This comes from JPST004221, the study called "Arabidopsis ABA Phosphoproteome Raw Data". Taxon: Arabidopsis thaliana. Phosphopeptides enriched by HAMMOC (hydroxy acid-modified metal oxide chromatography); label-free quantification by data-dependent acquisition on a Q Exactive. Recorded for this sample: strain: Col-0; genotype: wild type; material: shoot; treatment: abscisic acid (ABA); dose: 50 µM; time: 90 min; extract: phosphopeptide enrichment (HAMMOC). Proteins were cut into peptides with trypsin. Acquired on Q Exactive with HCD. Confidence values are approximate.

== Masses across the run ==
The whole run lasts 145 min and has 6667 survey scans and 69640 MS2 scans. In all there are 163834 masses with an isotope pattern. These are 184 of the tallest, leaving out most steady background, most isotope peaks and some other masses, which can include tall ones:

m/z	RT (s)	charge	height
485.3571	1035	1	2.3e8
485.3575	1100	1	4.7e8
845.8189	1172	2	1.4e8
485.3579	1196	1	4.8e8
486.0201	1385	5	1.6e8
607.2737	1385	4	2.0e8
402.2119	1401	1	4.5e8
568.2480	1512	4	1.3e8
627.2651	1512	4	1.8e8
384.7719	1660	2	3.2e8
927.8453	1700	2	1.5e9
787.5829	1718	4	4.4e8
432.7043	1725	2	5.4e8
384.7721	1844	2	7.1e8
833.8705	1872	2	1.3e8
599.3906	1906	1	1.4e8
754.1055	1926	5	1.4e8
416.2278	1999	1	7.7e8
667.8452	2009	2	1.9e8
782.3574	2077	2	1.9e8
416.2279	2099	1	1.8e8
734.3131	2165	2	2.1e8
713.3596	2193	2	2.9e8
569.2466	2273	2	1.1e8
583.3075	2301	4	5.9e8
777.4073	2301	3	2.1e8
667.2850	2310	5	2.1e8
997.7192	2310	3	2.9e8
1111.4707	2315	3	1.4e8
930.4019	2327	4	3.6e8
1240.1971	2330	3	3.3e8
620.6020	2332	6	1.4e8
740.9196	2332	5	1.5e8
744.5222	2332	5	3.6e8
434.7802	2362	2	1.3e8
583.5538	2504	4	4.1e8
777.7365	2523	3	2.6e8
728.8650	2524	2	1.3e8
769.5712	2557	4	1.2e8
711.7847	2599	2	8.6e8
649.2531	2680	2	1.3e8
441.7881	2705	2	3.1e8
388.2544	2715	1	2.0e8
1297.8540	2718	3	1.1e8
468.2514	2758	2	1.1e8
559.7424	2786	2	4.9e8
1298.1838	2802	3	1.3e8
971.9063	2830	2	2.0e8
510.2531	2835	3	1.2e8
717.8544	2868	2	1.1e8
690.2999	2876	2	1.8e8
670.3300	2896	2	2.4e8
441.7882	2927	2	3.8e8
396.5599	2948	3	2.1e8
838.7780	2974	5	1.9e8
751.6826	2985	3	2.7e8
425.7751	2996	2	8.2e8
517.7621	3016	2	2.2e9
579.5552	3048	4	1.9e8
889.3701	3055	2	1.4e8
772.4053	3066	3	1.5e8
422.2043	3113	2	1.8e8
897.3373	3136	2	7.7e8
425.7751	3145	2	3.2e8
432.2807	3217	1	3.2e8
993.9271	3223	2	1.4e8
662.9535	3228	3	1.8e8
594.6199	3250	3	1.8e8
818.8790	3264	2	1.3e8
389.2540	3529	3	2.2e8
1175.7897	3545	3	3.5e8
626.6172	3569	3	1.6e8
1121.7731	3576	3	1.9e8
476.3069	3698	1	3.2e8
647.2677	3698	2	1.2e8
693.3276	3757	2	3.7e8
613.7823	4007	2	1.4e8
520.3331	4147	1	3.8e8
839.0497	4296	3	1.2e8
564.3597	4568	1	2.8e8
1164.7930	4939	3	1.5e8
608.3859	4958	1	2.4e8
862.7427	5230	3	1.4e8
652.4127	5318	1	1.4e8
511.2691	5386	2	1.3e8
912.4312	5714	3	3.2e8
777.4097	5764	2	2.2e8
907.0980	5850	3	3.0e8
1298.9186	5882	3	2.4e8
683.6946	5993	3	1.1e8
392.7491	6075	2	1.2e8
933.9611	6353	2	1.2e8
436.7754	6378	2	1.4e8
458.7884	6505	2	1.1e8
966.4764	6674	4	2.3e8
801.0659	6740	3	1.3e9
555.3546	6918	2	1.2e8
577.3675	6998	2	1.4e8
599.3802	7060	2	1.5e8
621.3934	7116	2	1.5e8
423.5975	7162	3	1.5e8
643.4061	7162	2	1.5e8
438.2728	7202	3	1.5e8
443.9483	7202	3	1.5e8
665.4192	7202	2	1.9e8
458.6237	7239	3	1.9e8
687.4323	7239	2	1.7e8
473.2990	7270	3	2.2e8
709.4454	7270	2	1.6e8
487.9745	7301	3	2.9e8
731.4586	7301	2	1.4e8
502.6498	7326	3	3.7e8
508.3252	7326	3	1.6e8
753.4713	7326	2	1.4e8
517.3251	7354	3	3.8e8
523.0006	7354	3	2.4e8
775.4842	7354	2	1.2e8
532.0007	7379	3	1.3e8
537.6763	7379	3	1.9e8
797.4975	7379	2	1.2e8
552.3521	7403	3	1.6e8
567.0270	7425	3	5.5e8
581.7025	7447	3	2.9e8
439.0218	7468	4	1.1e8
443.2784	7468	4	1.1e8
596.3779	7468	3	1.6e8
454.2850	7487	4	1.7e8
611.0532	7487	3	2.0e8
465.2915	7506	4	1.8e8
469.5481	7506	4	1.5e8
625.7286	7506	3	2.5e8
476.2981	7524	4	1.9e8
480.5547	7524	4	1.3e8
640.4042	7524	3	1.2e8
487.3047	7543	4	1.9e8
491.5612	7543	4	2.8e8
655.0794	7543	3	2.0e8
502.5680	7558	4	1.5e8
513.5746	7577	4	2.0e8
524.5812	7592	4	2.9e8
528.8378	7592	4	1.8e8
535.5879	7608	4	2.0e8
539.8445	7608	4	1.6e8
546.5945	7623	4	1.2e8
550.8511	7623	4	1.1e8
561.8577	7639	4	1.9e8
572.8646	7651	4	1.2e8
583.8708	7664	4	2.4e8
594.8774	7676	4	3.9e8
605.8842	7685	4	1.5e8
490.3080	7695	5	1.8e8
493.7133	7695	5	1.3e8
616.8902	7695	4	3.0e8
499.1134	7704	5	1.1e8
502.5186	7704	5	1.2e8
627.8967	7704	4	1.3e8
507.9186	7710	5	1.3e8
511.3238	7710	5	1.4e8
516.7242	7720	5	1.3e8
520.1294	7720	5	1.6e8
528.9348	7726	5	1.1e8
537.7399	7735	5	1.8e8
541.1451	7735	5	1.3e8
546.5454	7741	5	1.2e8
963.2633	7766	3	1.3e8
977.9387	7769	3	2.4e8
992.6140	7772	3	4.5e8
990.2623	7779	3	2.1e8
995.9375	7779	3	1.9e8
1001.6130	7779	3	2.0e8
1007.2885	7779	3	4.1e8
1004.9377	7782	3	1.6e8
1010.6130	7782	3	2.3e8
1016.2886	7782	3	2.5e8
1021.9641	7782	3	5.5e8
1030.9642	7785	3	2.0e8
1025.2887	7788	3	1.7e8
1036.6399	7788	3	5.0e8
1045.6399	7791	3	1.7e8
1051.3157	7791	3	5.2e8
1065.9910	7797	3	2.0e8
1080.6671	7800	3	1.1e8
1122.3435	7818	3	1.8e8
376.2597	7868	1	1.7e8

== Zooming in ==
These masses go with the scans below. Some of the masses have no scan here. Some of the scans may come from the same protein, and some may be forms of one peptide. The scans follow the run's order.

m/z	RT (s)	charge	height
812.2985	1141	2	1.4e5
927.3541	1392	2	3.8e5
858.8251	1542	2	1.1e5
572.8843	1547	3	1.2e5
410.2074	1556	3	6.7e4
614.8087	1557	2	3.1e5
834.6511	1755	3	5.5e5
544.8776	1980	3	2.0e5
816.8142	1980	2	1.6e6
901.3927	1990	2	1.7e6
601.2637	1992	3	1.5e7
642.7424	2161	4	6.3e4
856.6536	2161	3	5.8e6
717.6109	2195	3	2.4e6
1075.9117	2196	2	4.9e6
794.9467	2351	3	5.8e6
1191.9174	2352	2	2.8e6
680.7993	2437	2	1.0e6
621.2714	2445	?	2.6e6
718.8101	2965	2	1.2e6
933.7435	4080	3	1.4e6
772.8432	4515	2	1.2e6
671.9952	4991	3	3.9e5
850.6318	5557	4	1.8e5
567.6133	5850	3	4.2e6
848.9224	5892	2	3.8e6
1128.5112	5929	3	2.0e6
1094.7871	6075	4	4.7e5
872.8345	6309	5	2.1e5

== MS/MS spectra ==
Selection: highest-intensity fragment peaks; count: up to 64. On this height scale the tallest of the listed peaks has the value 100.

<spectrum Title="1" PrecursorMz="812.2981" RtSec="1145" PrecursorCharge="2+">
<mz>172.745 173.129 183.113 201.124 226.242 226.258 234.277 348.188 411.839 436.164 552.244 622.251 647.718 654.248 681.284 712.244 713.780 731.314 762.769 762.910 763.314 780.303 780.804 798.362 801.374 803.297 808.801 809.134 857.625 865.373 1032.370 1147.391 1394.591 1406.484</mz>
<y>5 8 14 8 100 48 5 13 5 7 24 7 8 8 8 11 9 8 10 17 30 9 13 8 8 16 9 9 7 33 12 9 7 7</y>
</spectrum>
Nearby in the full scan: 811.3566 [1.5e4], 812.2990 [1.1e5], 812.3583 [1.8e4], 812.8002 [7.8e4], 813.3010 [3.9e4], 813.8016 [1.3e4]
Peaks accounted for: 348.188 (y3 +SNK), 552.244 (y5 +GM[+15.9949]), 681.284 (y6 +E), 865.373 (y8 +PS), 1032.370 (y9 +S[+79.9663]), 1147.391 (y10 +D), 647.718 (y11++ +M[+15.9949]), 712.244 (y12++ +E), 762.769 (y13++ +T), 201.124 (b2 +VT), 801.374 (y8-CH4SO), 713.780 (y13-H3PO4++), 183.113 (b2-H2O), 173.129 (a2), 763.314 (prec-H3PO4++), 780.303 (prec-CH4SO++), 803.297 (prec-H2O++), 780.804 (prec-CH4SO++ isotope)
Call: VTEM[+15.9949]DS[+79.9663]PSEGM[+15.9949]SNK
Confidence in the match: high
Not ruled out: n/a
Source protein: Myosin-binding protein 1 (MYOB1, F4HXQ7)

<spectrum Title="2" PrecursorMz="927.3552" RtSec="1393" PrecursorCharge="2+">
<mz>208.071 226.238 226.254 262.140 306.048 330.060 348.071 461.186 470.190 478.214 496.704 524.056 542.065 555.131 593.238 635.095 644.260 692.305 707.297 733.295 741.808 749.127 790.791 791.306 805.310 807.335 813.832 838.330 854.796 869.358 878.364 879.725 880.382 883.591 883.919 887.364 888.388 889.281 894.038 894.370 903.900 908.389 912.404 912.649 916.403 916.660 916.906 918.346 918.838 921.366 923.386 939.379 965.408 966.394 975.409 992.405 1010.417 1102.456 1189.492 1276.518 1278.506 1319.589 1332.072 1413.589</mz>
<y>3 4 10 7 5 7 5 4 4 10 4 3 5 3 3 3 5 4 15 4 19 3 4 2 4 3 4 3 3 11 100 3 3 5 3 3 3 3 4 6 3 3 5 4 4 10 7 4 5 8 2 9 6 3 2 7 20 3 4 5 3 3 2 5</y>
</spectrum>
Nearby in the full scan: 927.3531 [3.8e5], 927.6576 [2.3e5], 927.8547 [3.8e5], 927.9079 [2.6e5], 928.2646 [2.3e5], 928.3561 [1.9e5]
Peaks accounted for: 262.140 (y2 +DK), 478.214 (y4 +SE), 593.238 (y5 +D), 692.305 (y6 +V), 807.335 (y7 +D), 894.370 (y8 +S), 965.408 (y9 +A), 1102.456 (y10 +H), 1189.492 (y11 +S), 1276.518 (y12 +S), 1413.589 (y13 +H), 707.297 (y13++), 790.791 (y14++ +S[+79.9663]), 889.281 (b7), 461.186 (y4-NH3), 741.808 (y14-H3PO4++), 1278.506 (b12-H3PO4), 805.310 (b15-H3PO4++), 878.364 (prec-H3PO4++), 918.346 (prec-H2O++), 918.838 (prec-NH3++)
Call: SWS[+79.9663]HSSHASDVDSEDK
Confidence in the match: fairly high
Not ruled out: S[+79.9663]WSHSSHASDVDSEDK (very low)
Source protein: SMP-LTD domain-containing protein (At1g73200, A0A5S9WTY4)

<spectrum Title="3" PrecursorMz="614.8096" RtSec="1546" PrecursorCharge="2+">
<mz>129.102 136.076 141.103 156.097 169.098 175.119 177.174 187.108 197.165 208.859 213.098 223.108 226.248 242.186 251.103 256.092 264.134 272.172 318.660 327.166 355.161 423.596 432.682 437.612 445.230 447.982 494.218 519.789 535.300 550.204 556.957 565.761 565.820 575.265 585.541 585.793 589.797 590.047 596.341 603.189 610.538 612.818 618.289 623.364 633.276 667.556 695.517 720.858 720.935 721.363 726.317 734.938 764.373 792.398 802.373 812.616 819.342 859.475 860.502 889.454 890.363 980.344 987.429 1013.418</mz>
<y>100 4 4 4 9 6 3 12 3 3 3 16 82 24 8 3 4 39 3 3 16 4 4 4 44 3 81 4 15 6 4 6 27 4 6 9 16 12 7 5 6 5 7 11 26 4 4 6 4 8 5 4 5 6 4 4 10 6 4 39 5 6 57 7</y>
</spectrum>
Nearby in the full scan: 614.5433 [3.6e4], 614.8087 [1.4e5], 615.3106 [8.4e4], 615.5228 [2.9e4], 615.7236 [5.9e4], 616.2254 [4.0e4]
Peaks accounted for: 175.119 (y1 +R), 272.172 (y2 +P), 633.276 (y5 +PPS[+79.9663]), 819.342 (y7 +GE), 987.429 (y9 +PA), 494.218 (y9++), 242.186 (b2 +LK), 596.341 (b6), 535.300 (y5-H3PO4), 721.363 (y7-H3PO4), 792.398 (y8-H3PO4), 889.454 (y9-H3PO4), 445.230 (y9-H3PO4++), 859.475 (b9-H3PO4), 565.820 (prec-H3PO4++), 141.103 (internal PA-CO), 169.098 (internal PA), 355.161 (internal PAGE)
Call: LKPAGEPPS[+79.9663]PR
Confidence in the match: high
Not ruled out: n/a
Source protein: Serine/threonine-protein phosphatase BSL1 (BSL1, Q8L7U5)

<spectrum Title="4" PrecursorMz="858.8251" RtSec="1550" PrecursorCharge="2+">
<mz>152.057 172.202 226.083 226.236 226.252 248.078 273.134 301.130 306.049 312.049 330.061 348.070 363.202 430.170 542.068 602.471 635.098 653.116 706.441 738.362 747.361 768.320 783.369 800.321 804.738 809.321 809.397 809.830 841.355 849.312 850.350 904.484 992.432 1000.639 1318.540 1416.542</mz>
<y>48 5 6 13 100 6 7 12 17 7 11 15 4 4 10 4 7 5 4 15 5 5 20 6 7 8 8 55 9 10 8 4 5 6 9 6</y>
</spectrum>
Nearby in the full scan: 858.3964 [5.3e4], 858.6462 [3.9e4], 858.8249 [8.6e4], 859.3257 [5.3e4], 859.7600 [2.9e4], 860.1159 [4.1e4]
Peaks accounted for: 747.361 (y6), 1416.542 (y11), 301.130 (b2 +HY), 430.170 (b3 +E), 1318.540 (y11-H3PO4), 273.134 (a2), 809.830 (prec-H3PO4++)
Call: HYES[+79.9663]EDEEVDQTR
Confidence in the match: fairly high
Not ruled out: n/a
Source protein: Protein LEO1 homolog (VIP4, Q9FNQ0)

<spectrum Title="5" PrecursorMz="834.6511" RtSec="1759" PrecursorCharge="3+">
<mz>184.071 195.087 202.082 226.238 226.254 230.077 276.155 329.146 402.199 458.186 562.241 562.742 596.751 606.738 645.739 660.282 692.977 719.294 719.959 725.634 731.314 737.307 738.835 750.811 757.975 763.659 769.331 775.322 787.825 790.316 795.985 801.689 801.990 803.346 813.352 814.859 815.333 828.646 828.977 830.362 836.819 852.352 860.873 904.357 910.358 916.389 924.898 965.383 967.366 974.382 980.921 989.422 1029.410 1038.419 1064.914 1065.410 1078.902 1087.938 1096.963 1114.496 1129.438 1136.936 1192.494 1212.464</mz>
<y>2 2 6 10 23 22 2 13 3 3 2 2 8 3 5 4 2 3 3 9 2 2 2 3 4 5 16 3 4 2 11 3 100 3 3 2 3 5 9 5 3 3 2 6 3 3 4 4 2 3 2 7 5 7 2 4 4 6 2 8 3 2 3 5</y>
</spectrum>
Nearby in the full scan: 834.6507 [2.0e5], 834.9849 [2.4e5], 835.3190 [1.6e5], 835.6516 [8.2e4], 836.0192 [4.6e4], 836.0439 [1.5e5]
Peaks accounted for: 276.155 (y2 +EK), 1212.464 (y10), 606.738 (y10++), 836.819 (y13++ +HRS[+79.9663]), 1136.936 (y18++), 230.077 (b2 +ND), 329.146 (b3 +V), 458.186 (b4 +E), 967.366 (b8), 562.241 (b9++ +R), 645.739 (b10++ +S[+79.9663]), 750.811 (b12++ +PI), 815.333 (b13++ +E), 402.199 (y4-H3PO4), 660.282 (y6-H3PO4), 775.322 (y7-H3PO4), 904.357 (y8-H3PO4), 1114.496 (y10-H3PO4), 719.294 (y12-H3PO4++), 787.825 (y13-H3PO4++), 852.352 (y14-H3PO4++), 1038.419 (y17-H3PO4++), 1078.902 (y17-NH3++), 1087.938 (y18-H3PO4++), 1192.494 (b10-H3PO4), 596.751 (b10-H3PO4++), 1064.914 (b18-H3PO4++), 1129.438 (b19-H3PO4++), 202.082 (a2), 801.990 (prec-H3PO4+++), 828.646 (prec-H2O+++), 828.977 (prec-NH3+++), 562.742 (b9++ isotope), 1065.410 (b18-H3PO4++ isotope)
Call: NDVEQDEHRS[+79.9663]PIEDEEGS[+79.9663]EK
Confidence in the match: high
Not ruled out: n/a
Source protein: Protein LEO1 homolog (VIP4, Q9FNQ0)

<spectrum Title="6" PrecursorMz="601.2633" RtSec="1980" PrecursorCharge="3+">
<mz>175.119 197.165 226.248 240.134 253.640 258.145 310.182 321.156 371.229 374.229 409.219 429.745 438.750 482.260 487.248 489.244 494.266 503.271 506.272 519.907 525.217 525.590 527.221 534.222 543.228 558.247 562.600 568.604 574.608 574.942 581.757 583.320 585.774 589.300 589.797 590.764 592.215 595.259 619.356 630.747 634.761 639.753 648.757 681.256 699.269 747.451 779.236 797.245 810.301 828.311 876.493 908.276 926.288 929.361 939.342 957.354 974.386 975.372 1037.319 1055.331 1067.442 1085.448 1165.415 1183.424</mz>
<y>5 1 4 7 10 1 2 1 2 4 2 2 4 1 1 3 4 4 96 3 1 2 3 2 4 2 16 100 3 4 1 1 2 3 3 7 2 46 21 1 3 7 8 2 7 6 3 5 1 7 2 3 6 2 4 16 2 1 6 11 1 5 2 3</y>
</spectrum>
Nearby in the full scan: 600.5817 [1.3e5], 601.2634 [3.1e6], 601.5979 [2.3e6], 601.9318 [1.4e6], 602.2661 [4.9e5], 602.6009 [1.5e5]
Peaks accounted for: 175.119 (y1 +R), 409.219 (y3 +AY), 506.272 (y4 +P), 253.640 (y4++), 619.356 (y5 +I), 310.182 (y5++), 747.451 (y6 +K), 374.229 (y6++), 876.493 (y7 +E), 438.750 (y7++), 503.271 (y8++ +E), 589.300 (y10++ +GD), 519.907 (y13+++ +RGS[+79.9663]), 558.247 (y14+++ +D), 797.245 (b7), 926.288 (b8 +E), 1055.331 (b9 +E), 1183.424 (b10 +K), 592.215 (b10++), 648.757 (b11++ +I), 321.156 (y2-NH3), 489.244 (y4-NH3), 429.745 (y7-H2O++), 494.266 (y8-H2O++), 527.221 (b5-H3PO4), 699.269 (b7-H3PO4), 779.236 (b7-H2O), 828.311 (b8-H3PO4), 908.276 (b8-H2O), 957.354 (b9-H3PO4), 1037.319 (b9-H2O), 1085.448 (b10-H3PO4), 1165.415 (b10-H2O), 543.228 (b10-H3PO4++), 639.753 (b11-H2O++), 568.604 (prec-H3PO4+++), 595.259 (prec-H2O+++), 240.134 (internal EK-H2O), 258.145 (internal EK), 371.229 (internal EKI), 589.797 (y10++ isotope)
Call: EDRGS[+79.9663]GDEEKIPAYR
Confidence in the match: high
Not ruled out: n/a
Source protein: Uncharacterized protein (AXX17_At2g39500, A0A178VYK0)

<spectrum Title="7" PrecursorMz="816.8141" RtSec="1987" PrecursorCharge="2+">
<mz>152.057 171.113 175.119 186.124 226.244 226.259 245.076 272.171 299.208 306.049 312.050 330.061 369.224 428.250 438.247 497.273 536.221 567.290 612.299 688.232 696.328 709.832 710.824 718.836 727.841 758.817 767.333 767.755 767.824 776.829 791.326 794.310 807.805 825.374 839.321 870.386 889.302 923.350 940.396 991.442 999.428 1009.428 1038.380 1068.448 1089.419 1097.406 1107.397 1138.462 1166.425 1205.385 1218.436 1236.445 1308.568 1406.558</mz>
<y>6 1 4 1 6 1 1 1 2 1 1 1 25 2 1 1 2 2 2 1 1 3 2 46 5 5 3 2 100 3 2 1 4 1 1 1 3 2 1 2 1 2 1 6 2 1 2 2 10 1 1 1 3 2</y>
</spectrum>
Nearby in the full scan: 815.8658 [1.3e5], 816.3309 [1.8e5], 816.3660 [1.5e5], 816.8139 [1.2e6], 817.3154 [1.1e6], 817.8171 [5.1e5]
Peaks accounted for: 175.119 (y1 +R), 272.171 (y2 +P), 369.224 (y3 +P), 536.221 (y4 +S[+79.9663]), 794.310 (y6 +EE), 923.350 (y7 +E), 1038.380 (y8 +D), 1205.385 (y9 +S[+79.9663]), 186.124 (b2 +KG), 299.208 (b3 +I), 428.250 (b4 +E), 839.321 (b7 +S[+79.9663]DE), 1097.406 (b9 +EE), 438.247 (y4-H3PO4), 567.290 (y5-H3PO4), 696.328 (y6-H3PO4), 825.374 (y7-H3PO4), 940.396 (y8-H3PO4), 1107.397 (y9-H3PO4), 1236.445 (y10-H3PO4), 1406.558 (y12-H3PO4), 497.273 (b5-H3PO4), 612.299 (b6-H3PO4), 870.386 (b8-H3PO4), 999.428 (b9-H3PO4), 1166.425 (b10-H3PO4), 767.824 (prec-H3PO4++), 807.805 (prec-H2O++), 171.113 (internal GI), 245.076 (internal DE)
Call: KGIES[+79.9663]DEEES[+79.9663]PPR
Confidence in the match: high
Not ruled out: n/a
Source protein: Protein LEO1 homolog (VIP4, Q9FNQ0)

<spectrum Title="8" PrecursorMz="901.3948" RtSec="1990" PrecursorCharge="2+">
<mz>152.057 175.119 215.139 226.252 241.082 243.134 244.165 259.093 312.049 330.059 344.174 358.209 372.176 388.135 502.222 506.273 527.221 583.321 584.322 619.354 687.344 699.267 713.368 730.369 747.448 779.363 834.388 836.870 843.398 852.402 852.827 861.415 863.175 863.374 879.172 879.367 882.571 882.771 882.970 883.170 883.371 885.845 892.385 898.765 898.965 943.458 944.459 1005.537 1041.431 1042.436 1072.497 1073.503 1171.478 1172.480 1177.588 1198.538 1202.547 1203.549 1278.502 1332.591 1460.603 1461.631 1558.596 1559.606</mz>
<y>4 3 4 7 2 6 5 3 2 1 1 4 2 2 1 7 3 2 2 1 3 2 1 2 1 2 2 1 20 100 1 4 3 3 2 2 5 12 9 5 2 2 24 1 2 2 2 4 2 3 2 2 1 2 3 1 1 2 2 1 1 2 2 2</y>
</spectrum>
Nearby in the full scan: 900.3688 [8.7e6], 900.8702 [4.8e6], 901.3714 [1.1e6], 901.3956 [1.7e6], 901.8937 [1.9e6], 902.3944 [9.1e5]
Same neutral mass as scan 6, at another charge and at about the same time. Recurring here: scan 6's y1, y4, y5 and y6.
Peaks accounted for: 175.119 (y1 +R), 506.273 (y4 +PAY), 619.354 (y5 +I), 747.448 (y6 +K), 1005.537 (y8 +EE), 1177.588 (y10 +GD), 779.363 (y13++ +RGS[+79.9663]), 836.870 (y14++ +D), 730.369 (y13-H3PO4++), 527.221 (b5-H3PO4), 699.267 (b7-H3PO4), 1198.538 (b11-H3PO4), 1278.502 (b11-H2O), 852.402 (prec-H3PO4++), 892.385 (prec-H2O++), 241.082 (internal EE-H2O), 259.093 (internal EE)
Call: EDRGS[+79.9663]GDEEKIPAYR
Confidence in the match: high
Not ruled out: n/a
Source protein: Uncharacterized protein (AXX17_At2g39500, A0A178VYK0)

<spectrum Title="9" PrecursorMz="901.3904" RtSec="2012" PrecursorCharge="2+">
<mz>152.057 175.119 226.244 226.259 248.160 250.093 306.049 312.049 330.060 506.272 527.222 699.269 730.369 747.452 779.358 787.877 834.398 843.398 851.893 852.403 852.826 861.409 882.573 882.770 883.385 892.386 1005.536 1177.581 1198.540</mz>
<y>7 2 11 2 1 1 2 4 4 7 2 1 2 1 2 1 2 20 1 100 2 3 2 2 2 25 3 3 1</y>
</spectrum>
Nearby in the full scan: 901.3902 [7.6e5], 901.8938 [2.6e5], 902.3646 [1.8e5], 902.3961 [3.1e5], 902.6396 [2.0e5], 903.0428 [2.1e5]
Same neutral mass as scan 6, in a different charge state. The peaks in common include scan 6's y1, y4 and y6.
Peaks accounted for: 175.119 (y1 +R), 506.272 (y4 +PAY), 747.452 (y6 +KI), 1005.536 (y8 +EE), 1177.581 (y10 +GD), 779.358 (y13++ +RGS[+79.9663]), 730.369 (y13-H3PO4++), 787.877 (y14-H3PO4++), 527.222 (b5-H3PO4), 699.269 (b7-H3PO4), 1198.540 (b11-H3PO4), 852.403 (prec-H3PO4++), 892.386 (prec-H2O++)
Call: EDRGS[+79.9663]GDEEKIPAYR
Confidence in the match: high
Not ruled out: n/a
Source protein: Uncharacterized protein (AXX17_At2g39500, A0A178VYK0)

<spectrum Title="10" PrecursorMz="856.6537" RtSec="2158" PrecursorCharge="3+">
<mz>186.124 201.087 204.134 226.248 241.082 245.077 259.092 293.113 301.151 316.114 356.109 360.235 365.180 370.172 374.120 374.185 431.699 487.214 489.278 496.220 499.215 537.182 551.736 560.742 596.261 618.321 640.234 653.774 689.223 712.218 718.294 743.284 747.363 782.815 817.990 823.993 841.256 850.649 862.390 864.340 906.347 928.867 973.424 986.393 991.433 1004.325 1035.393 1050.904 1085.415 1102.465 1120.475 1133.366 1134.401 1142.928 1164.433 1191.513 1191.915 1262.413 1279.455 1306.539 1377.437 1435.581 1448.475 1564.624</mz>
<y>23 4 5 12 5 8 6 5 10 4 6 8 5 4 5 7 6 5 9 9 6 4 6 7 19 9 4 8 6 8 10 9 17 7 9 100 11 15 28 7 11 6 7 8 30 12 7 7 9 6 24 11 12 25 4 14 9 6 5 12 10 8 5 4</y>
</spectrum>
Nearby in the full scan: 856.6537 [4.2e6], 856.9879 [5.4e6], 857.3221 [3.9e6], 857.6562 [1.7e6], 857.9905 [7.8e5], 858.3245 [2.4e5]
Peaks accounted for: 204.134 (y2 +GK), 360.235 (y3 +R), 489.278 (y4 +E), 618.321 (y5 +E), 747.363 (y6 +E), 374.185 (y6++), 862.390 (y7 +D), 431.699 (y7++), 991.433 (y8 +E), 496.220 (y8++), 1120.475 (y9 +E), 560.742 (y9++), 1191.513 (y10 +A), 596.261 (y10++), 1306.539 (y11 +D), 653.774 (y11++), 1435.581 (y12 +E), 718.294 (y12++), 1564.624 (y13 +E), 782.815 (y13++), 864.340 (y14++ +Y), 928.867 (y15++ +E), 1050.904 (y17++ +ED), 1134.401 (y18++ +S[+79.9663]), 1191.915 (y19++ +D), 186.124 (b2 +GK), 301.151 (b3 +D), 712.218 (b6 +S[+79.9663]ED), 841.256 (b7 +E), 1004.325 (b8 +Y), 1133.366 (b9 +E), 1262.413 (b10 +E), 1377.437 (b11 +D), 689.223 (b11++), 1448.475 (b12 +A), 365.180 (y6-H2O++), 973.424 (y8-H2O), 487.214 (y8-H2O++), 1102.465 (y9-H2O), 551.736 (y9-H2O++), 1085.415 (y18-H3PO4++), 1142.928 (y19-H3PO4++), 370.172 (b4-H3PO4), 499.215 (b5-H3PO4), 743.284 (b7-H3PO4), 906.347 (b8-H3PO4), 1035.393 (b9-H3PO4), 1164.433 (b10-H3PO4), 1279.455 (b11-H3PO4), 640.234 (b11-H3PO4++), 823.993 (prec-H3PO4+++), 850.649 (prec-H2O+++), 201.087 (internal AE), 241.082 (internal EE-H2O), 245.077 (internal ED), 259.092 (internal EE), 293.113 (internal EY), 316.114 (internal EDA), 356.109 (internal EDE-H2O), 374.120 (internal EDE), 537.182 (internal EDEY)
Call: GKDS[+79.9663]EDEYEEDAEEDEEERGK
Confidence in the match: high
Not ruled out: n/a
Source protein: Protein LEO1 homolog (VIP4, Q9FNQ0)

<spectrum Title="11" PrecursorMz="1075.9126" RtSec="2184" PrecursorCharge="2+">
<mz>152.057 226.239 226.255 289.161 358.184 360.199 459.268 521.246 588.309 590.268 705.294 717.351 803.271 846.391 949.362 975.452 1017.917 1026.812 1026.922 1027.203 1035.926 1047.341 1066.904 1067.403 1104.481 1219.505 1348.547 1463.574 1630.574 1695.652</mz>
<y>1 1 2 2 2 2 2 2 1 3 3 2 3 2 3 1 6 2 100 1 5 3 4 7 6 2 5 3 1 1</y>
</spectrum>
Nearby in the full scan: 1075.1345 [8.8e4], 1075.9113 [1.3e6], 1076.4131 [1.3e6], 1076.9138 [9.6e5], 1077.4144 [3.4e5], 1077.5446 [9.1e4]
Peaks accounted for: 289.161 (y3 +GGR), 360.199 (y4 +A), 459.268 (y5 +V), 588.309 (y6 +E), 717.351 (y7 +E), 846.391 (y8 +E), 1104.481 (y10 +EE), 1219.505 (y11 +D), 1348.547 (y12 +E), 1463.574 (y13 +D), 1630.574 (y14 +S[+79.9663]), 358.184 (b3 +SNR), 521.246 (b4 +Y), 803.271 (b6 +S[+79.9663]D), 1047.341 (b8 +ED), 1695.652 (y15-H3PO4), 590.268 (b5-H3PO4), 705.294 (b6-H3PO4), 949.362 (b8-H3PO4), 1026.922 (prec-H3PO4++), 1066.904 (prec-H2O++), 1067.403 (prec-NH3++)
Call: SNRYS[+79.9663]DEDEEEEEVAGGR
Confidence in the match: high
Not ruled out: n/a
Source protein: Protein LEO1 homolog (VIP4, Q9FNQ0)

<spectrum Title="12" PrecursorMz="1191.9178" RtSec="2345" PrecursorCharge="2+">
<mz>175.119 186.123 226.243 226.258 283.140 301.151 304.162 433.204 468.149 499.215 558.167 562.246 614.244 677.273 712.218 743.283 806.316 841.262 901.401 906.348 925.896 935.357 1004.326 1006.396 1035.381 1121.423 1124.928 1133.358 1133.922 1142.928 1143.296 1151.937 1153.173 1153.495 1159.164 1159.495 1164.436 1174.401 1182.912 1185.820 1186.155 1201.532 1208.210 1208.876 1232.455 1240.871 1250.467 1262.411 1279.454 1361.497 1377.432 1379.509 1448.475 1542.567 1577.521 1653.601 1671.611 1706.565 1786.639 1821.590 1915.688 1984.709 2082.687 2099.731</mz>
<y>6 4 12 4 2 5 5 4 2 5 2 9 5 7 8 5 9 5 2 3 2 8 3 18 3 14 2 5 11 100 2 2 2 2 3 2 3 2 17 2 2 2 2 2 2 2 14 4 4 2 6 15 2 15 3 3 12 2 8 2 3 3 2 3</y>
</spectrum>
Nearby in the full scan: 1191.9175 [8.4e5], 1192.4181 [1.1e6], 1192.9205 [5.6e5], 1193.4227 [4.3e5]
Compared with scan 10, this peptide measures about 185.12 Da lighter. The peaks in common include that scan's b3, b6, b7, b8, b9, b10, b11 and b12. Shifted by that mass: that scan's y3 to 175.119 (y1 here), y4 to 304.162 (y2 here), y5 to 433.204 (y3 here), y6 to 562.246 (y4 here), y7 to 677.273 (y5 here).
Peaks accounted for: 175.119 (y1 +R), 304.162 (y2 +E), 433.204 (y3 +E), 562.246 (y4 +E), 677.273 (y5 +D), 806.316 (y6 +E), 935.357 (y7 +E), 1006.396 (y8 +A), 1121.423 (y9 +D), 1250.467 (y10 +E), 1379.509 (y11 +E), 1542.567 (y12 +Y), 1671.611 (y13 +E), 1786.639 (y14 +D), 1915.688 (y15 +E), 2082.687 (y16 +S[+79.9663]), 186.123 (b2 +GK), 301.151 (b3 +D), 468.149 (b4 +S[+79.9663]), 712.218 (b6 +ED), 841.262 (b7 +E), 1004.326 (b8 +Y), 1133.358 (b9 +E), 1262.411 (b10 +E), 1377.432 (b11 +D), 1448.475 (b12 +A), 1577.521 (b13 +E), 1706.565 (b14 +E), 1821.590 (b15 +D), 1232.455 (y10-H2O), 1361.497 (y11-H2O), 1653.601 (y13-H2O), 1984.709 (y16-H3PO4), 2099.731 (y17-H3PO4), 283.140 (b3-H2O), 499.215 (b5-H3PO4), 614.244 (b6-H3PO4), 743.283 (b7-H3PO4), 906.348 (b8-H3PO4), 1164.436 (b10-H3PO4), 1279.454 (b11-H3PO4), 1142.928 (prec-H3PO4++), 1182.912 (prec-H2O++)
Call: GKDS[+79.9663]EDEYEEDAEEDEEER
Confidence in the match: high
Not ruled out: n/a
Source protein: Protein LEO1 homolog (VIP4, Q9FNQ0)

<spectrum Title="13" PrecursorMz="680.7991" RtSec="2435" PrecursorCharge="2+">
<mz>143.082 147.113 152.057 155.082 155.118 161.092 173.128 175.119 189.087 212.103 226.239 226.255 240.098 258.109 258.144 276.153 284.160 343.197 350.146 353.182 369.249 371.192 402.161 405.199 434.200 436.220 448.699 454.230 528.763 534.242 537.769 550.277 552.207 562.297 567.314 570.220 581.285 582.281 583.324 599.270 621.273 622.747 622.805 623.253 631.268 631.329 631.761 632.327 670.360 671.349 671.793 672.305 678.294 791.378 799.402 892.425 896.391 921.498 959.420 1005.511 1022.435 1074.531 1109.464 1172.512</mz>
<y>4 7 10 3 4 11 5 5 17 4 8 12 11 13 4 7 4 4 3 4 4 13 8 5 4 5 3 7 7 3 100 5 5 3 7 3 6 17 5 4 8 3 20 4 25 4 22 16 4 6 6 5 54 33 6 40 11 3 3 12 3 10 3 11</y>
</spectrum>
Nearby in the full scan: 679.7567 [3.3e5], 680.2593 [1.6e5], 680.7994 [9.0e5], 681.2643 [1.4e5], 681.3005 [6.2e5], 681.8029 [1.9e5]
Peaks accounted for: 147.113 (y1 +K), 276.153 (y2 +E), 405.199 (y3 +E), 534.242 (y4 +E), 621.273 (y5 +S), 678.294 (y6 +G), 791.378 (y7 +L), 892.425 (y8 +T), 1005.511 (y9 +L), 1172.512 (y10 +S[+79.9663]), 189.087 (b2 +TS), 570.220 (b5 +S[+79.9663]LT), 258.144 (y2-H2O), 1074.531 (y10-H3PO4), 537.769 (y10-H3PO4++), 581.285 (y11-H3PO4++), 258.109 (b3-H3PO4), 371.192 (b4-H3PO4), 552.207 (b5-H2O), 161.092 (a2), 671.793 (prec-H2O++)
Call: TSS[+79.9663]LTLGSEEEK
Confidence in the match: high
Not ruled out: n/a
Source protein: G patch domain-containing protein TGH (TGH, Q8GXN9)

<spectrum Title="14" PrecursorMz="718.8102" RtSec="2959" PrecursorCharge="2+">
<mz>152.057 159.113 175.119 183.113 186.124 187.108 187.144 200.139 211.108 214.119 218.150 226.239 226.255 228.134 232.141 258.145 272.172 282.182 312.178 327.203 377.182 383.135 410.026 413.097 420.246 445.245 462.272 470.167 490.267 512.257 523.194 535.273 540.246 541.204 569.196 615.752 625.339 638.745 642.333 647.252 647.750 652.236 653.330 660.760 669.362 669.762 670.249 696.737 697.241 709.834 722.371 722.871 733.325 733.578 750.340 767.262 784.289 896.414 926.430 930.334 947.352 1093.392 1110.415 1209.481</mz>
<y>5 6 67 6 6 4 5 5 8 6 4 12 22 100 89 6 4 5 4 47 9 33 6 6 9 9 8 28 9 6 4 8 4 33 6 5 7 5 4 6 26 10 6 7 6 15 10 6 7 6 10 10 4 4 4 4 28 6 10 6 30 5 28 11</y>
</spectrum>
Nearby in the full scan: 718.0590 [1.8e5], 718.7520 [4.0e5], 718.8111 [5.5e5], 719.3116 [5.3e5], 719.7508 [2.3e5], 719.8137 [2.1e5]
Peaks accounted for: 175.119 (y1 +R), 232.141 (y2 +G), 383.135 (y3 +C[+47.9847]), 470.167 (y4 +S), 541.204 (y5 +A), 670.249 (y6 +E), 784.289 (y7 +N), 947.352 (y8 +Y), 1110.415 (y9 +Y), 1209.481 (y10 +V), 228.134 (b2 +IN), 327.203 (b3 +V), 490.267 (b4 +Y), 653.330 (b5 +Y), 896.414 (b7 +NE), 523.194 (y5-H2O), 652.236 (y6-H2O), 767.262 (y7-NH3), 930.334 (y8-NH3), 1093.392 (y9-NH3), 211.108 (b2-NH3), 750.340 (b6-NH3), 200.139 (a2), 462.272 (a4), 625.339 (a5), 186.124 (internal NV-CO), 214.119 (internal NV), 377.182 (internal NVY), 540.246 (internal NVYY)
Call: INVYYNEASC[+47.9847]GR
Confidence in the match: fairly high
Not ruled out: n/a
Source protein: Tubulin beta-3 chain (TUBB3, Q9ASR0)

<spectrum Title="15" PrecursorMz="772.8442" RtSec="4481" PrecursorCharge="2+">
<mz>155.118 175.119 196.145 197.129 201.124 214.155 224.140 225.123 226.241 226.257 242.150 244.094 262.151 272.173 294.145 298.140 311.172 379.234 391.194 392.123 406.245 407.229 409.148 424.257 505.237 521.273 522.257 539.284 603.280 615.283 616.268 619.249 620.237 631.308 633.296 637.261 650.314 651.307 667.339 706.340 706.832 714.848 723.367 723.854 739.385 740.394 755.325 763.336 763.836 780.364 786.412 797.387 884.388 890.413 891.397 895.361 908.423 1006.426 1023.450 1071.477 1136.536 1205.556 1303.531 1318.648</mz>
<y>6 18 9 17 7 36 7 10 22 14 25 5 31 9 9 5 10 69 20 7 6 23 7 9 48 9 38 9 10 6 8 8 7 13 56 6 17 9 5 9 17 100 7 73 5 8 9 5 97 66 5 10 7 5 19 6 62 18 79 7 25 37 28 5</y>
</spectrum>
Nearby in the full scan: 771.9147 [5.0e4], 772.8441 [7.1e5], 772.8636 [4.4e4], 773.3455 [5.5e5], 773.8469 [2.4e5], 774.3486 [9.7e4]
Peaks accounted for: 175.119 (y1 +R), 262.151 (y2 +S), 391.194 (y3 +E), 505.237 (y4 +N), 633.296 (y5 +Q), 780.364 (y6 +F), 908.423 (y7 +Q), 1023.450 (y8 +D), 1136.536 (y9 +L), 1303.531 (y10 +S[+79.9663]), 242.150 (b2 +QL), 409.148 (b3 +S[+79.9663]), 637.261 (b5 +LD), 615.283 (y5-H2O), 616.268 (y5-NH3), 763.336 (y6-NH3), 890.413 (y7-H2O), 891.397 (y7-NH3), 1006.426 (y8-NH3), 1205.556 (y10-H3PO4), 603.280 (y10-H3PO4++), 1318.648 (y11-H3PO4), 224.140 (b2-H2O), 225.123 (b2-NH3), 311.172 (b3-H3PO4), 392.123 (b3-NH3), 424.257 (b4-H3PO4), 539.284 (b5-H3PO4), 619.249 (b5-H2O), 620.237 (b5-NH3), 667.339 (b6-H3PO4), 895.361 (b7-NH3), 214.155 (a2), 723.854 (prec-H3PO4++), 763.836 (prec-H2O++), 244.094 (internal DQ)
Call: QLS[+79.9663]LDQFQNESR
Confidence in the match: high
Not ruled out: n/a
Source protein: Serine/threonine-protein phosphatase BSL1 (BSL1, Q8L7U5)

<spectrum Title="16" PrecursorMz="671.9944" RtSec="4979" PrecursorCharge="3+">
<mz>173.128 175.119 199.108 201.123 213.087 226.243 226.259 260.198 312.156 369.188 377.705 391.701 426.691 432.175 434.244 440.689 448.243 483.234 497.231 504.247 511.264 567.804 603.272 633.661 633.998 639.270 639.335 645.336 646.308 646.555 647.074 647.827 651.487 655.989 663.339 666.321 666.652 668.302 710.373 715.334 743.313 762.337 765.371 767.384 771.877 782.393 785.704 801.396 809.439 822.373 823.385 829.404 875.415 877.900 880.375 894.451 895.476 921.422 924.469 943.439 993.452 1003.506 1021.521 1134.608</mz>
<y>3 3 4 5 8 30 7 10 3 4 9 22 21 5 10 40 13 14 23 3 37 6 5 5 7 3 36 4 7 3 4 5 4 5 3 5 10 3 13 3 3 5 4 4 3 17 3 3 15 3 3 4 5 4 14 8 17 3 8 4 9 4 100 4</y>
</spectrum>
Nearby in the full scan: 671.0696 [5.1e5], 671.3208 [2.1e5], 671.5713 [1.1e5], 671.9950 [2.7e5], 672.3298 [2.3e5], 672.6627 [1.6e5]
Peaks accounted for: 260.198 (y2 +LK), 710.373 (y6), 809.439 (y7 +V), 924.469 (y8 +D), 1021.521 (y9 +P), 511.264 (y9++), 1134.608 (y10 +L), 567.804 (y10++), 943.439 (y16++), 743.313 (b6), 880.375 (b7 +H), 440.689 (b7++), 993.452 (b8 +L), 497.231 (b8++), 603.272 (b10++ +PD), 877.900 (b15++), 1003.506 (y9-H2O), 801.396 (y14-H3PO4++), 894.451 (y16-H3PO4++), 199.108 (b2-NH3), 645.336 (b6-H3PO4), 782.393 (b7-H3PO4), 391.701 (b7-H3PO4++), 432.175 (b7-NH3++), 895.476 (b8-H3PO4), 448.243 (b8-H3PO4++), 639.335 (prec-H3PO4+++), 666.321 (prec-NH3+++), 213.087 (internal PD), 312.156 (internal PDV), 666.652 (prec-NH3+++ isotope)
Call: KSVS[+79.9663]FNHLPDVGYTELK
Confidence in the match: fairly high
Not ruled out: KS[+79.9663]VSFNHLPDVGYTELK (very low)
Source protein: Myosin-binding protein 1 (MYOB1, F4HXQ7)

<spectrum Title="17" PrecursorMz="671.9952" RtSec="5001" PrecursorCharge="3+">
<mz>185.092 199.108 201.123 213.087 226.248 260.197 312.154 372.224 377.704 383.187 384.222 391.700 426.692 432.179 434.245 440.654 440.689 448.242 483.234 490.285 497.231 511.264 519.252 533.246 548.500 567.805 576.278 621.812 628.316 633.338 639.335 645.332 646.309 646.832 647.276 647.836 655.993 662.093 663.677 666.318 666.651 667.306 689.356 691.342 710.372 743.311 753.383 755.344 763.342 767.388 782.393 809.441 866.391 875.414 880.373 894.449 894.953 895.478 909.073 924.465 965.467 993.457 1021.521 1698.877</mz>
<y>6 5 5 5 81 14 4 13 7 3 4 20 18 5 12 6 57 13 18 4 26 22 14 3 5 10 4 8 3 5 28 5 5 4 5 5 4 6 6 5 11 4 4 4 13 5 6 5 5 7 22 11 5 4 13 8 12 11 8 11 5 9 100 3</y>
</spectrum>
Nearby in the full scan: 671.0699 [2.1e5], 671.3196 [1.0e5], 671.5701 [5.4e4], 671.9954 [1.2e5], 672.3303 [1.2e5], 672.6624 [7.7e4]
Same precursor as scan 16 and at about the same time. The peaks in common include scan 16's b8++, y2, y6, y7, y8, y9, y9++ and y10++.
Peaks accounted for: 260.197 (y2 +LK), 490.285 (y4 +TE), 710.372 (y6 +GY), 809.441 (y7 +V), 924.465 (y8 +D), 1021.521 (y9 +P), 511.264 (y9++), 567.805 (y10++ +L), 743.311 (b6), 880.373 (b7 +H), 440.689 (b7++), 993.457 (b8 +L), 497.231 (b8++), 894.449 (y16-H3PO4++), 199.108 (b2-NH3), 384.222 (b4-H3PO4), 645.332 (b6-H3PO4), 782.393 (b7-H3PO4), 391.700 (b7-H3PO4++), 432.179 (b7-NH3++), 895.478 (b8-H3PO4), 448.242 (b8-H3PO4++), 639.335 (prec-H3PO4+++), 666.318 (prec-NH3+++), 185.092 (internal PD-CO), 213.087 (internal PD), 312.154 (internal PDV), 666.651 (prec-NH3+++ isotope), 894.953 (y16-H3PO4++ isotope)
Call: KSVS[+79.9663]FNHLPDVGYTELK
Confidence in the match: medium
Not ruled out: KS[+79.9663]VSFNHLPDVGYTELK (very low)
Source protein: Myosin-binding protein 1 (MYOB1, F4HXQ7)

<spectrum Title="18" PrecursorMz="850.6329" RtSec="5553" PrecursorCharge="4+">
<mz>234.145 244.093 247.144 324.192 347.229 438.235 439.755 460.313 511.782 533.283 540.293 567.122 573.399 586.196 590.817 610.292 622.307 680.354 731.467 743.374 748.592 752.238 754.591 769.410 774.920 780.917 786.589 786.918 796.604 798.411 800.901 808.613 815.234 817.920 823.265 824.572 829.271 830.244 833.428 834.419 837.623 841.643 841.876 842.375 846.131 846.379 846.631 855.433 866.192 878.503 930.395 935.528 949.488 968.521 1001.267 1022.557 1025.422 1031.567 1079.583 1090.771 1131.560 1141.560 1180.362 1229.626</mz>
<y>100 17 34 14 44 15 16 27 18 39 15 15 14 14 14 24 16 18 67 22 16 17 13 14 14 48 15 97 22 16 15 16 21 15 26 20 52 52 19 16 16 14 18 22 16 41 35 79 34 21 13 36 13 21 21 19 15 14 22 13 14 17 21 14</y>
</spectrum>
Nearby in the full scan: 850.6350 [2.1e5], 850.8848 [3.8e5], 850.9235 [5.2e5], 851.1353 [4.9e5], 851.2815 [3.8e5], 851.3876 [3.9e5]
Peaks accounted for: 234.145 (y2 +SK), 347.229 (y3 +I), 460.313 (y4 +L), 573.399 (y5 +L), 731.467 (y7 +GT), 878.503 (y8 +M[+15.9949]), 439.755 (y8++), 935.528 (y9 +G), 1022.557 (y10 +S), 511.782 (y10++), 1079.583 (y11 +G), 540.293 (y11++), 590.817 (y12++ +T), 1131.560 (y23-H2O++), 586.196 (b5-H2O), 846.131 (prec-H2O++++), 846.379 (prec-NH3++++), 846.631 (prec-NH3++++ isotope)
Call: EAENC[+57.0215]DC[+57.0215]LQGFQVC[+57.0215]HSLGGGTGSGM[+15.9949]GTLLISK
Confidence in the match: fairly high
Not ruled out: n/a
Source protein: Tubulin beta-3 chain (TUBB3, Q9ASR0) (or a close relative)

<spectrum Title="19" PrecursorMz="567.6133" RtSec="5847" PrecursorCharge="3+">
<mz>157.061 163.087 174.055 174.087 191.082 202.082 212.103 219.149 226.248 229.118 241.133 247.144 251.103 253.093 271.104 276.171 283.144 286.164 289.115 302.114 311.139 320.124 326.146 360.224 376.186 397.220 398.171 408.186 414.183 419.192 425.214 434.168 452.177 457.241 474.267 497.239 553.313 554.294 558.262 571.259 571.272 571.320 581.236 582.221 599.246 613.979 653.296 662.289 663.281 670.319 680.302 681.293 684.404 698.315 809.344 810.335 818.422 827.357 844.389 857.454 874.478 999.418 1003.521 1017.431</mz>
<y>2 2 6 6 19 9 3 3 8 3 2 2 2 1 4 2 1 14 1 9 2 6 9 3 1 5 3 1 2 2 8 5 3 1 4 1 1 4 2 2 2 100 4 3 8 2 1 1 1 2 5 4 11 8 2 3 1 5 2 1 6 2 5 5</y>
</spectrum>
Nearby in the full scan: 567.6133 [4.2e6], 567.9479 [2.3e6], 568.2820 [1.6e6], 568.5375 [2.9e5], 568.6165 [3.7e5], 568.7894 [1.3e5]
Peaks accounted for: 360.224 (y3 +NVK), 474.267 (y4 +N), 571.320 (y5 +P), 286.164 (y5++), 684.404 (y6 +I), 874.478 (y7 +W[+3.9949]), 1003.521 (y8 +E), 202.082 (b2 +NS), 289.115 (b3 +S), 452.177 (b4 +Y), 599.246 (b5 +F), 698.315 (b6 +V), 827.357 (b7 +E), 1017.431 (b8 +W[+3.9949]), 457.241 (y4-NH3), 554.294 (y5-NH3), 857.454 (y7-NH3), 271.104 (b3-H2O), 434.168 (b4-H2O), 581.236 (b5-H2O), 582.221 (b5-NH3), 680.302 (b6-H2O), 681.293 (b6-NH3), 809.344 (b7-H2O), 810.335 (b7-NH3), 999.418 (b8-H2O), 174.087 (a2), 670.319 (a6), 212.103 (internal PN), 219.149 (internal FV-CO), 229.118 (internal VE), 247.144 (internal FV), 251.103 (internal SY), 283.144 (internal YF-CO), 302.114 (internal EW[+3.9949]-H2O), 311.139 (internal YF), 320.124 (internal EW[+3.9949]), 326.146 (internal PNN), 376.186 (internal FVE), 398.171 (internal SYF), 419.192 (internal VEW[+3.9949]), 425.214 (internal PNNV), 497.239 (internal SYFV)
Call: NSSYFVEW[+3.9949]IPNNVK
Confidence in the match: fairly high
Not ruled out: n/a
Source protein: Tubulin beta-3 chain (TUBB3, Q9ASR0) (or a close relative)

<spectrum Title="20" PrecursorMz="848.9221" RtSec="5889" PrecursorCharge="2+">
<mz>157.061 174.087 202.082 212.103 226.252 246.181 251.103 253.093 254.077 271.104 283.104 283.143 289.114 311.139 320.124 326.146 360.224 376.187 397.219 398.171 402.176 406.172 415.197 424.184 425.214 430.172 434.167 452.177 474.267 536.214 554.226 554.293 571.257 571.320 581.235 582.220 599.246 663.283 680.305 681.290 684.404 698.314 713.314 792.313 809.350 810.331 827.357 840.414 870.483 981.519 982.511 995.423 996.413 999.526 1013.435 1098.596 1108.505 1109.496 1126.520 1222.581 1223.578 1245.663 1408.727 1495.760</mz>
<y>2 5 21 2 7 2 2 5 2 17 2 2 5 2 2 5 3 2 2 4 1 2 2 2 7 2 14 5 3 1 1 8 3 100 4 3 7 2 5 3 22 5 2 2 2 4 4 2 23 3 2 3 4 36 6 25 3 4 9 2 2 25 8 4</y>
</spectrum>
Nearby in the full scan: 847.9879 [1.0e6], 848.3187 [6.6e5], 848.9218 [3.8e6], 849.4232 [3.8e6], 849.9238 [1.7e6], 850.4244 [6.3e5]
Compared with scan 19, this peptide measures about 3.99 Da lighter. Shared peaks include that scan's b4, b5, b6, b7, y3, y4, y5 and y6. Shifted by that mass: scan 19's b8 to 1013.435, y7 to 870.483, y8 to 999.526.
Peaks accounted for: 246.181 (y2 +VK), 360.224 (y3 +N), 474.267 (y4 +N), 571.320 (y5 +P), 684.404 (y6 +I), 870.483 (y7 +W), 999.526 (y8 +E), 1098.596 (y9 +V), 1245.663 (y10 +F), 1408.727 (y11 +Y), 1495.760 (y12 +S), 202.082 (b2 +NS), 289.114 (b3 +S), 452.177 (b4 +Y), 599.246 (b5 +F), 698.314 (b6 +V), 827.357 (b7 +E), 1013.435 (b8 +W), 1126.520 (b9 +I), 1223.578 (b10 +P), 554.293 (y5-NH3), 981.519 (y8-H2O), 271.104 (b3-H2O), 434.167 (b4-H2O), 581.235 (b5-H2O), 582.220 (b5-NH3), 680.305 (b6-H2O), 681.290 (b6-NH3), 809.350 (b7-H2O), 810.331 (b7-NH3), 995.423 (b8-H2O), 996.413 (b8-NH3), 1108.505 (b9-H2O), 1109.496 (b9-NH3), 174.087 (a2), 424.184 (a4), 840.414 (prec-NH3++), 212.103 (internal PN), 251.103 (internal SY), 283.143 (internal YF-CO), 311.139 (internal YF), 326.146 (internal PNN), 376.187 (internal FVE), 398.171 (internal SYF), 415.197 (internal VEW), 425.214 (internal PNNV)
Call: NSSYFVEWIPNNVK
Confidence in the match: high
Not ruled out: n/a
Source protein: Tubulin beta-3 chain (TUBB3, Q9ASR0) (or a close relative)

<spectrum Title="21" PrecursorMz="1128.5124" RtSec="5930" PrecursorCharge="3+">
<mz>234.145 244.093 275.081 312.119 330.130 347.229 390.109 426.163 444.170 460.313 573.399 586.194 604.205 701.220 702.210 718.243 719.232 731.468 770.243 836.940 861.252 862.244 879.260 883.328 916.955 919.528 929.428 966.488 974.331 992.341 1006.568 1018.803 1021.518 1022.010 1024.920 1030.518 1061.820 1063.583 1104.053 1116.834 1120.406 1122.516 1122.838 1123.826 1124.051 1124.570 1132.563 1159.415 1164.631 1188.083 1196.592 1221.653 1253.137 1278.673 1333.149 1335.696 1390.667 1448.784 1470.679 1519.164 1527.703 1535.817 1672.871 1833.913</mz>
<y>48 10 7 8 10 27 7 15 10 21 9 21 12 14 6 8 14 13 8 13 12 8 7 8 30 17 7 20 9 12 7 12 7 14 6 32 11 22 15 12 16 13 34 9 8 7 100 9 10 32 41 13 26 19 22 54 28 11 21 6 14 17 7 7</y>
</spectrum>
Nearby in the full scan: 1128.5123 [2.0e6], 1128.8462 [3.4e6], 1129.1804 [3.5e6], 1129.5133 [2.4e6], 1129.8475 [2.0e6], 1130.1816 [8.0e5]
Relative to scan 18, the neutral mass is about 15.99 Da lighter. Recurring here: scan 18's y2, y3, y4, y5 and y7. Moved by the same mass: scan 18's y9 to 919.528, y10 to 1006.568, y11 to 1063.583.
Peaks accounted for: 234.145 (y2 +SK), 347.229 (y3 +I), 460.313 (y4 +L), 573.399 (y5 +L), 731.468 (y7 +GT), 919.528 (y9 +GM), 1006.568 (y10 +S), 1063.583 (y11 +G), 1164.631 (y12 +T), 1221.653 (y13 +G), 1278.673 (y14 +G), 1335.696 (y15 +G), 1448.784 (y16 +L), 1535.817 (y17 +S), 1672.871 (y18 +H), 836.940 (y18++), 916.955 (y19++ +C[+57.0215]), 966.488 (y20++ +V), 1030.518 (y21++ +Q), 1104.053 (y22++ +F), 1132.563 (y23++ +G), 1196.592 (y24++ +Q), 1253.137 (y25++ +L), 1333.149 (y26++ +C[+57.0215]), 1390.667 (y27++ +D), 1470.679 (y28++ +C[+57.0215]), 1527.703 (y29++ +N), 1018.803 (y29+++), 1061.820 (y30+++ +E), 330.130 (b3 +EAE), 444.170 (b4 +N), 604.205 (b5 +C[+57.0215]), 719.232 (b6 +D), 879.260 (b7 +C[+57.0215]), 992.341 (b8 +L), 1120.406 (b9 +Q), 1024.920 (b17++), 1519.164 (b29++), 1021.518 (y21-H2O++), 1022.010 (y21-NH3++), 1124.051 (y23-NH3++), 1188.083 (y24-NH3++), 312.119 (b3-H2O), 426.163 (b4-H2O), 586.194 (b5-H2O), 701.220 (b6-H2O), 702.210 (b6-NH3), 861.252 (b7-H2O), 862.244 (b7-NH3), 974.331 (b8-H2O), 1159.415 (b10-H2O), 1122.516 (prec-H2O+++), 1122.838 (prec-NH3+++), 244.093 (internal EN), 275.081 (internal NC[+57.0215]), 390.109 (internal NC[+57.0215]D)
Call: EAENC[+57.0215]DC[+57.0215]LQGFQVC[+57.0215]HSLGGGTGSGMGTLLISK
Confidence in the match: high
Not ruled out: n/a
Source protein: Tubulin beta-3 chain (TUBB3, Q9ASR0) (or a close relative)

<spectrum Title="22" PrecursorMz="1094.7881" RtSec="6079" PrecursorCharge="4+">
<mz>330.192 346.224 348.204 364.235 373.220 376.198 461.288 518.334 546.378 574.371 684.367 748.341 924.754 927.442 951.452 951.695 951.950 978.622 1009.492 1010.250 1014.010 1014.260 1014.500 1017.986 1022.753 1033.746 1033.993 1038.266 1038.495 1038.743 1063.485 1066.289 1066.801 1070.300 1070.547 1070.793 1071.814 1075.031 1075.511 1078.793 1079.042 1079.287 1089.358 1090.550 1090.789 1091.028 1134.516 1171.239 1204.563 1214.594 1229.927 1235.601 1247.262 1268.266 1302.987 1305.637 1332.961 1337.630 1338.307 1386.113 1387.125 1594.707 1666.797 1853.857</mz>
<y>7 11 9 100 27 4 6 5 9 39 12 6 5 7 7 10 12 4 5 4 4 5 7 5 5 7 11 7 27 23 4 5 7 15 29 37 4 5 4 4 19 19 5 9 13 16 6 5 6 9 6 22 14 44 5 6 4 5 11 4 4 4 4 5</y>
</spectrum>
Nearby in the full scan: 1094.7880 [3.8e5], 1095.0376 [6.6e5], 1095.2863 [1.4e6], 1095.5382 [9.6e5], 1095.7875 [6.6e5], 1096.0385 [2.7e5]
Peaks accounted for: 373.220 (y3 +PTR), 748.341 (y6 +PPT[+79.9663]), 1204.563 (y20++), 1386.113 (y23++ +PEH), 1066.801 (y27+++), 1268.266 (y33+++), 1338.307 (y35+++ +PL), 364.235 (b3 +LIH), 461.288 (b4 +P), 574.371 (b5 +L), 978.622 (b9), 1014.500 (y8-H2O), 346.224 (b3-H2O), 546.378 (a5), 1070.300 (prec-H3PO4++++), 1078.793 (prec-CH4SO++++), 348.204 (internal IHP), 518.334 (internal PPPIL), 1070.547 (prec-H3PO4++++ isotope), 1070.793 (prec-H3PO4++++ 2nd isotope), 1079.042 (prec-CH4SO++++ isotope), 1079.287 (prec-CH4SO++++ 2nd isotope)
Call: LIHPLPPPILSPENSPEHSGDDAWM[+15.9949]QELNIQRPPT[+79.9663]PTR
Confidence in the match: low
Not ruled out: n/a
Source protein: Serine/threonine-protein phosphatase BSL1 (BSL1, Q8L7U5), if the peptide is right

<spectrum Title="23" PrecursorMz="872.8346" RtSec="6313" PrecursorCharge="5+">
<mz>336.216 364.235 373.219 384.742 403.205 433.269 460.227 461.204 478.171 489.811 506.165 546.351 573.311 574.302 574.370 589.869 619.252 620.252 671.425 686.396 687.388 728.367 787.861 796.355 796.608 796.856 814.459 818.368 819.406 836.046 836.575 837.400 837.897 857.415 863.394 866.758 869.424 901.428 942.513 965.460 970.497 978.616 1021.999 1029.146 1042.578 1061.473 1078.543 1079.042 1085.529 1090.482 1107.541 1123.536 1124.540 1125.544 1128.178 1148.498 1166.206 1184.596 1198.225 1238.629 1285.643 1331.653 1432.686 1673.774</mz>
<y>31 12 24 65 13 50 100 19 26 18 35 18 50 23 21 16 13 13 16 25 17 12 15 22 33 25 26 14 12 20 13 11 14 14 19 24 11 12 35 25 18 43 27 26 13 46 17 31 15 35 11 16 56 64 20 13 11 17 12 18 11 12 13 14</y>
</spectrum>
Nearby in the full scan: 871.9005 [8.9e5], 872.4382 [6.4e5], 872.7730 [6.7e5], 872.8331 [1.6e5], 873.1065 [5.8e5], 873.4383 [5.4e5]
Peaks accounted for: 373.219 (y3 +PTR), 1061.473 (y27+++), 1090.482 (y28+++ +S), 1128.178 (y29+++ +L), 1198.225 (y31+++ +PI), 364.235 (b3 +LIH), 574.370 (b5 +PL), 671.425 (b6 +P), 336.216 (b6++), 384.742 (b7++ +P), 433.269 (b8++ +P), 978.616 (b9 +I), 489.811 (b9++), 546.351 (b10++ +L), 589.869 (b11++ +S), 869.424 (prec-NH3^5)
Call: LIHPLPPPILSPENS[+79.9663]PEHSGDDAWMQELNIQRPPTPTR
Confidence in the match: very low
Not ruled out: LIHPLPPPILS[+79.9663]PENSPEHSGDDAWMQELNIQRPPTPTR (very low)
Source protein: Serine/threonine-protein phosphatase BSL1 (BSL1, Q8L7U5), if the peptide is right

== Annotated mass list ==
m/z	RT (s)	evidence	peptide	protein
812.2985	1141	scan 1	VTEM[+15.9949]DS[+79.9663]PSEGM[+15.9949]SNK	MYOB1
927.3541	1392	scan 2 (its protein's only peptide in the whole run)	SWS[+79.9663]HSSHASDVDSEDK (site uncertain)	SMP-LTD domain-containing protein (A0A5S9WTY4) (rests on one peptide)
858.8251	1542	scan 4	HYES[+79.9663]EDEEVDQTR	VIP4
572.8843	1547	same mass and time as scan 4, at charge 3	HYES[+79.9663]EDEEVDQTR	VIP4
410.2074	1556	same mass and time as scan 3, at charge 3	LKPAGEPPS[+79.9663]PR	BSL1
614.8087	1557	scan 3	LKPAGEPPS[+79.9663]PR	BSL1
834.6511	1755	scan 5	NDVEQDEHRS[+79.9663]PIEDEEGS[+79.9663]EK	VIP4
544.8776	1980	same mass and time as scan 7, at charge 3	KGIES[+79.9663]DEEES[+79.9663]PPR	VIP4
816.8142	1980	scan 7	KGIES[+79.9663]DEEES[+79.9663]PPR	VIP4
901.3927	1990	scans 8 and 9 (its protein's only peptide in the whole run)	EDRGS[+79.9663]GDEEKIPAYR	Uncharacterized protein (A0A178VYK0) (rests on one peptide)
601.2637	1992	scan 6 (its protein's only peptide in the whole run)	EDRGS[+79.9663]GDEEKIPAYR	Uncharacterized protein (A0A178VYK0) (rests on one peptide)
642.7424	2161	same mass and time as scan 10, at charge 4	GKDS[+79.9663]EDEYEEDAEEDEEERGK	VIP4
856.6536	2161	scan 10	GKDS[+79.9663]EDEYEEDAEEDEEERGK	VIP4
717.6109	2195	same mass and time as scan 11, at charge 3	SNRYS[+79.9663]DEDEEEEEVAGGR	VIP4
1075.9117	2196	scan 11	SNRYS[+79.9663]DEDEEEEEVAGGR	VIP4
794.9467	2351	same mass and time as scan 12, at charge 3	GKDS[+79.9663]EDEYEEDAEEDEEER	VIP4
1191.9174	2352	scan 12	GKDS[+79.9663]EDEYEEDAEEDEEER	VIP4
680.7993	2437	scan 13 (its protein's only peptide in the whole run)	TSS[+79.9663]LTLGSEEEK	TGH (rests on one peptide)
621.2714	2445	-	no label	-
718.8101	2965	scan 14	INVYYNEASC[+47.9847]GR	TUBB3
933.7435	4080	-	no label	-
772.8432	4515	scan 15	QLS[+79.9663]LDQFQNESR	BSL1
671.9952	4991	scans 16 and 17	KSVS[+79.9663]FNHLPDVGYTELK (site uncertain)	MYOB1
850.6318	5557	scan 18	EAENC[+57.0215]DC[+57.0215]LQGFQVC[+57.0215]HSLGGGTGSGM[+15.9949]GTLLISK	TUBB3 (or a close relative)
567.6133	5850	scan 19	NSSYFVEW[+3.9949]IPNNVK	TUBB3 (or a close relative)
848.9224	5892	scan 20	NSSYFVEWIPNNVK	TUBB3 (or a close relative)
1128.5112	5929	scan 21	EAENC[+57.0215]DC[+57.0215]LQGFQVC[+57.0215]HSLGGGTGSGMGTLLISK	TUBB3 (or a close relative)
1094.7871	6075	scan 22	LIHPLPPPILSPENSPEHSGDDAWM[+15.9949]QELNIQRPPT[+79.9663]PTR (uncertain)	BSL1, if the peptide is right
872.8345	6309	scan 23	LIHPLPPPILSPENS[+79.9663]PEHSGDDAWMQELNIQRPPTPTR (only a guess)	BSL1, if the peptide is right

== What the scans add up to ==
- Scans 1, 16 and 17: 2 peptides of Myosin-binding protein 1 (MYOB1, F4HXQ7). These scans cover residues 187-203 and 1002-1015 of its 1113 residues.
- Scans 3 and 15: 2 peptides of Serine/threonine-protein phosphatase BSL1 (BSL1, Q8L7U5). These scans cover residues 89-99 and 489-500 of its 881 residues. Scans 22 and 23 may belong here too.
- Scans 4, 5, 7, 10, 11 and 12: 6 peptides of Protein LEO1 homolog (VIP4, Q9FNQ0). These scans cover residues 135-147, 186-205, 545-583 and 596-608 of its 625 residues.
- Scans 14, 18, 19, 20 and 21: 3 peptides of Tubulin beta-3 chain (TUBB3, Q9ASR0). These scans cover residues 47-58, 123-154 and 337-350 of its 450 residues. 2 of the peptides could also come from a close relative.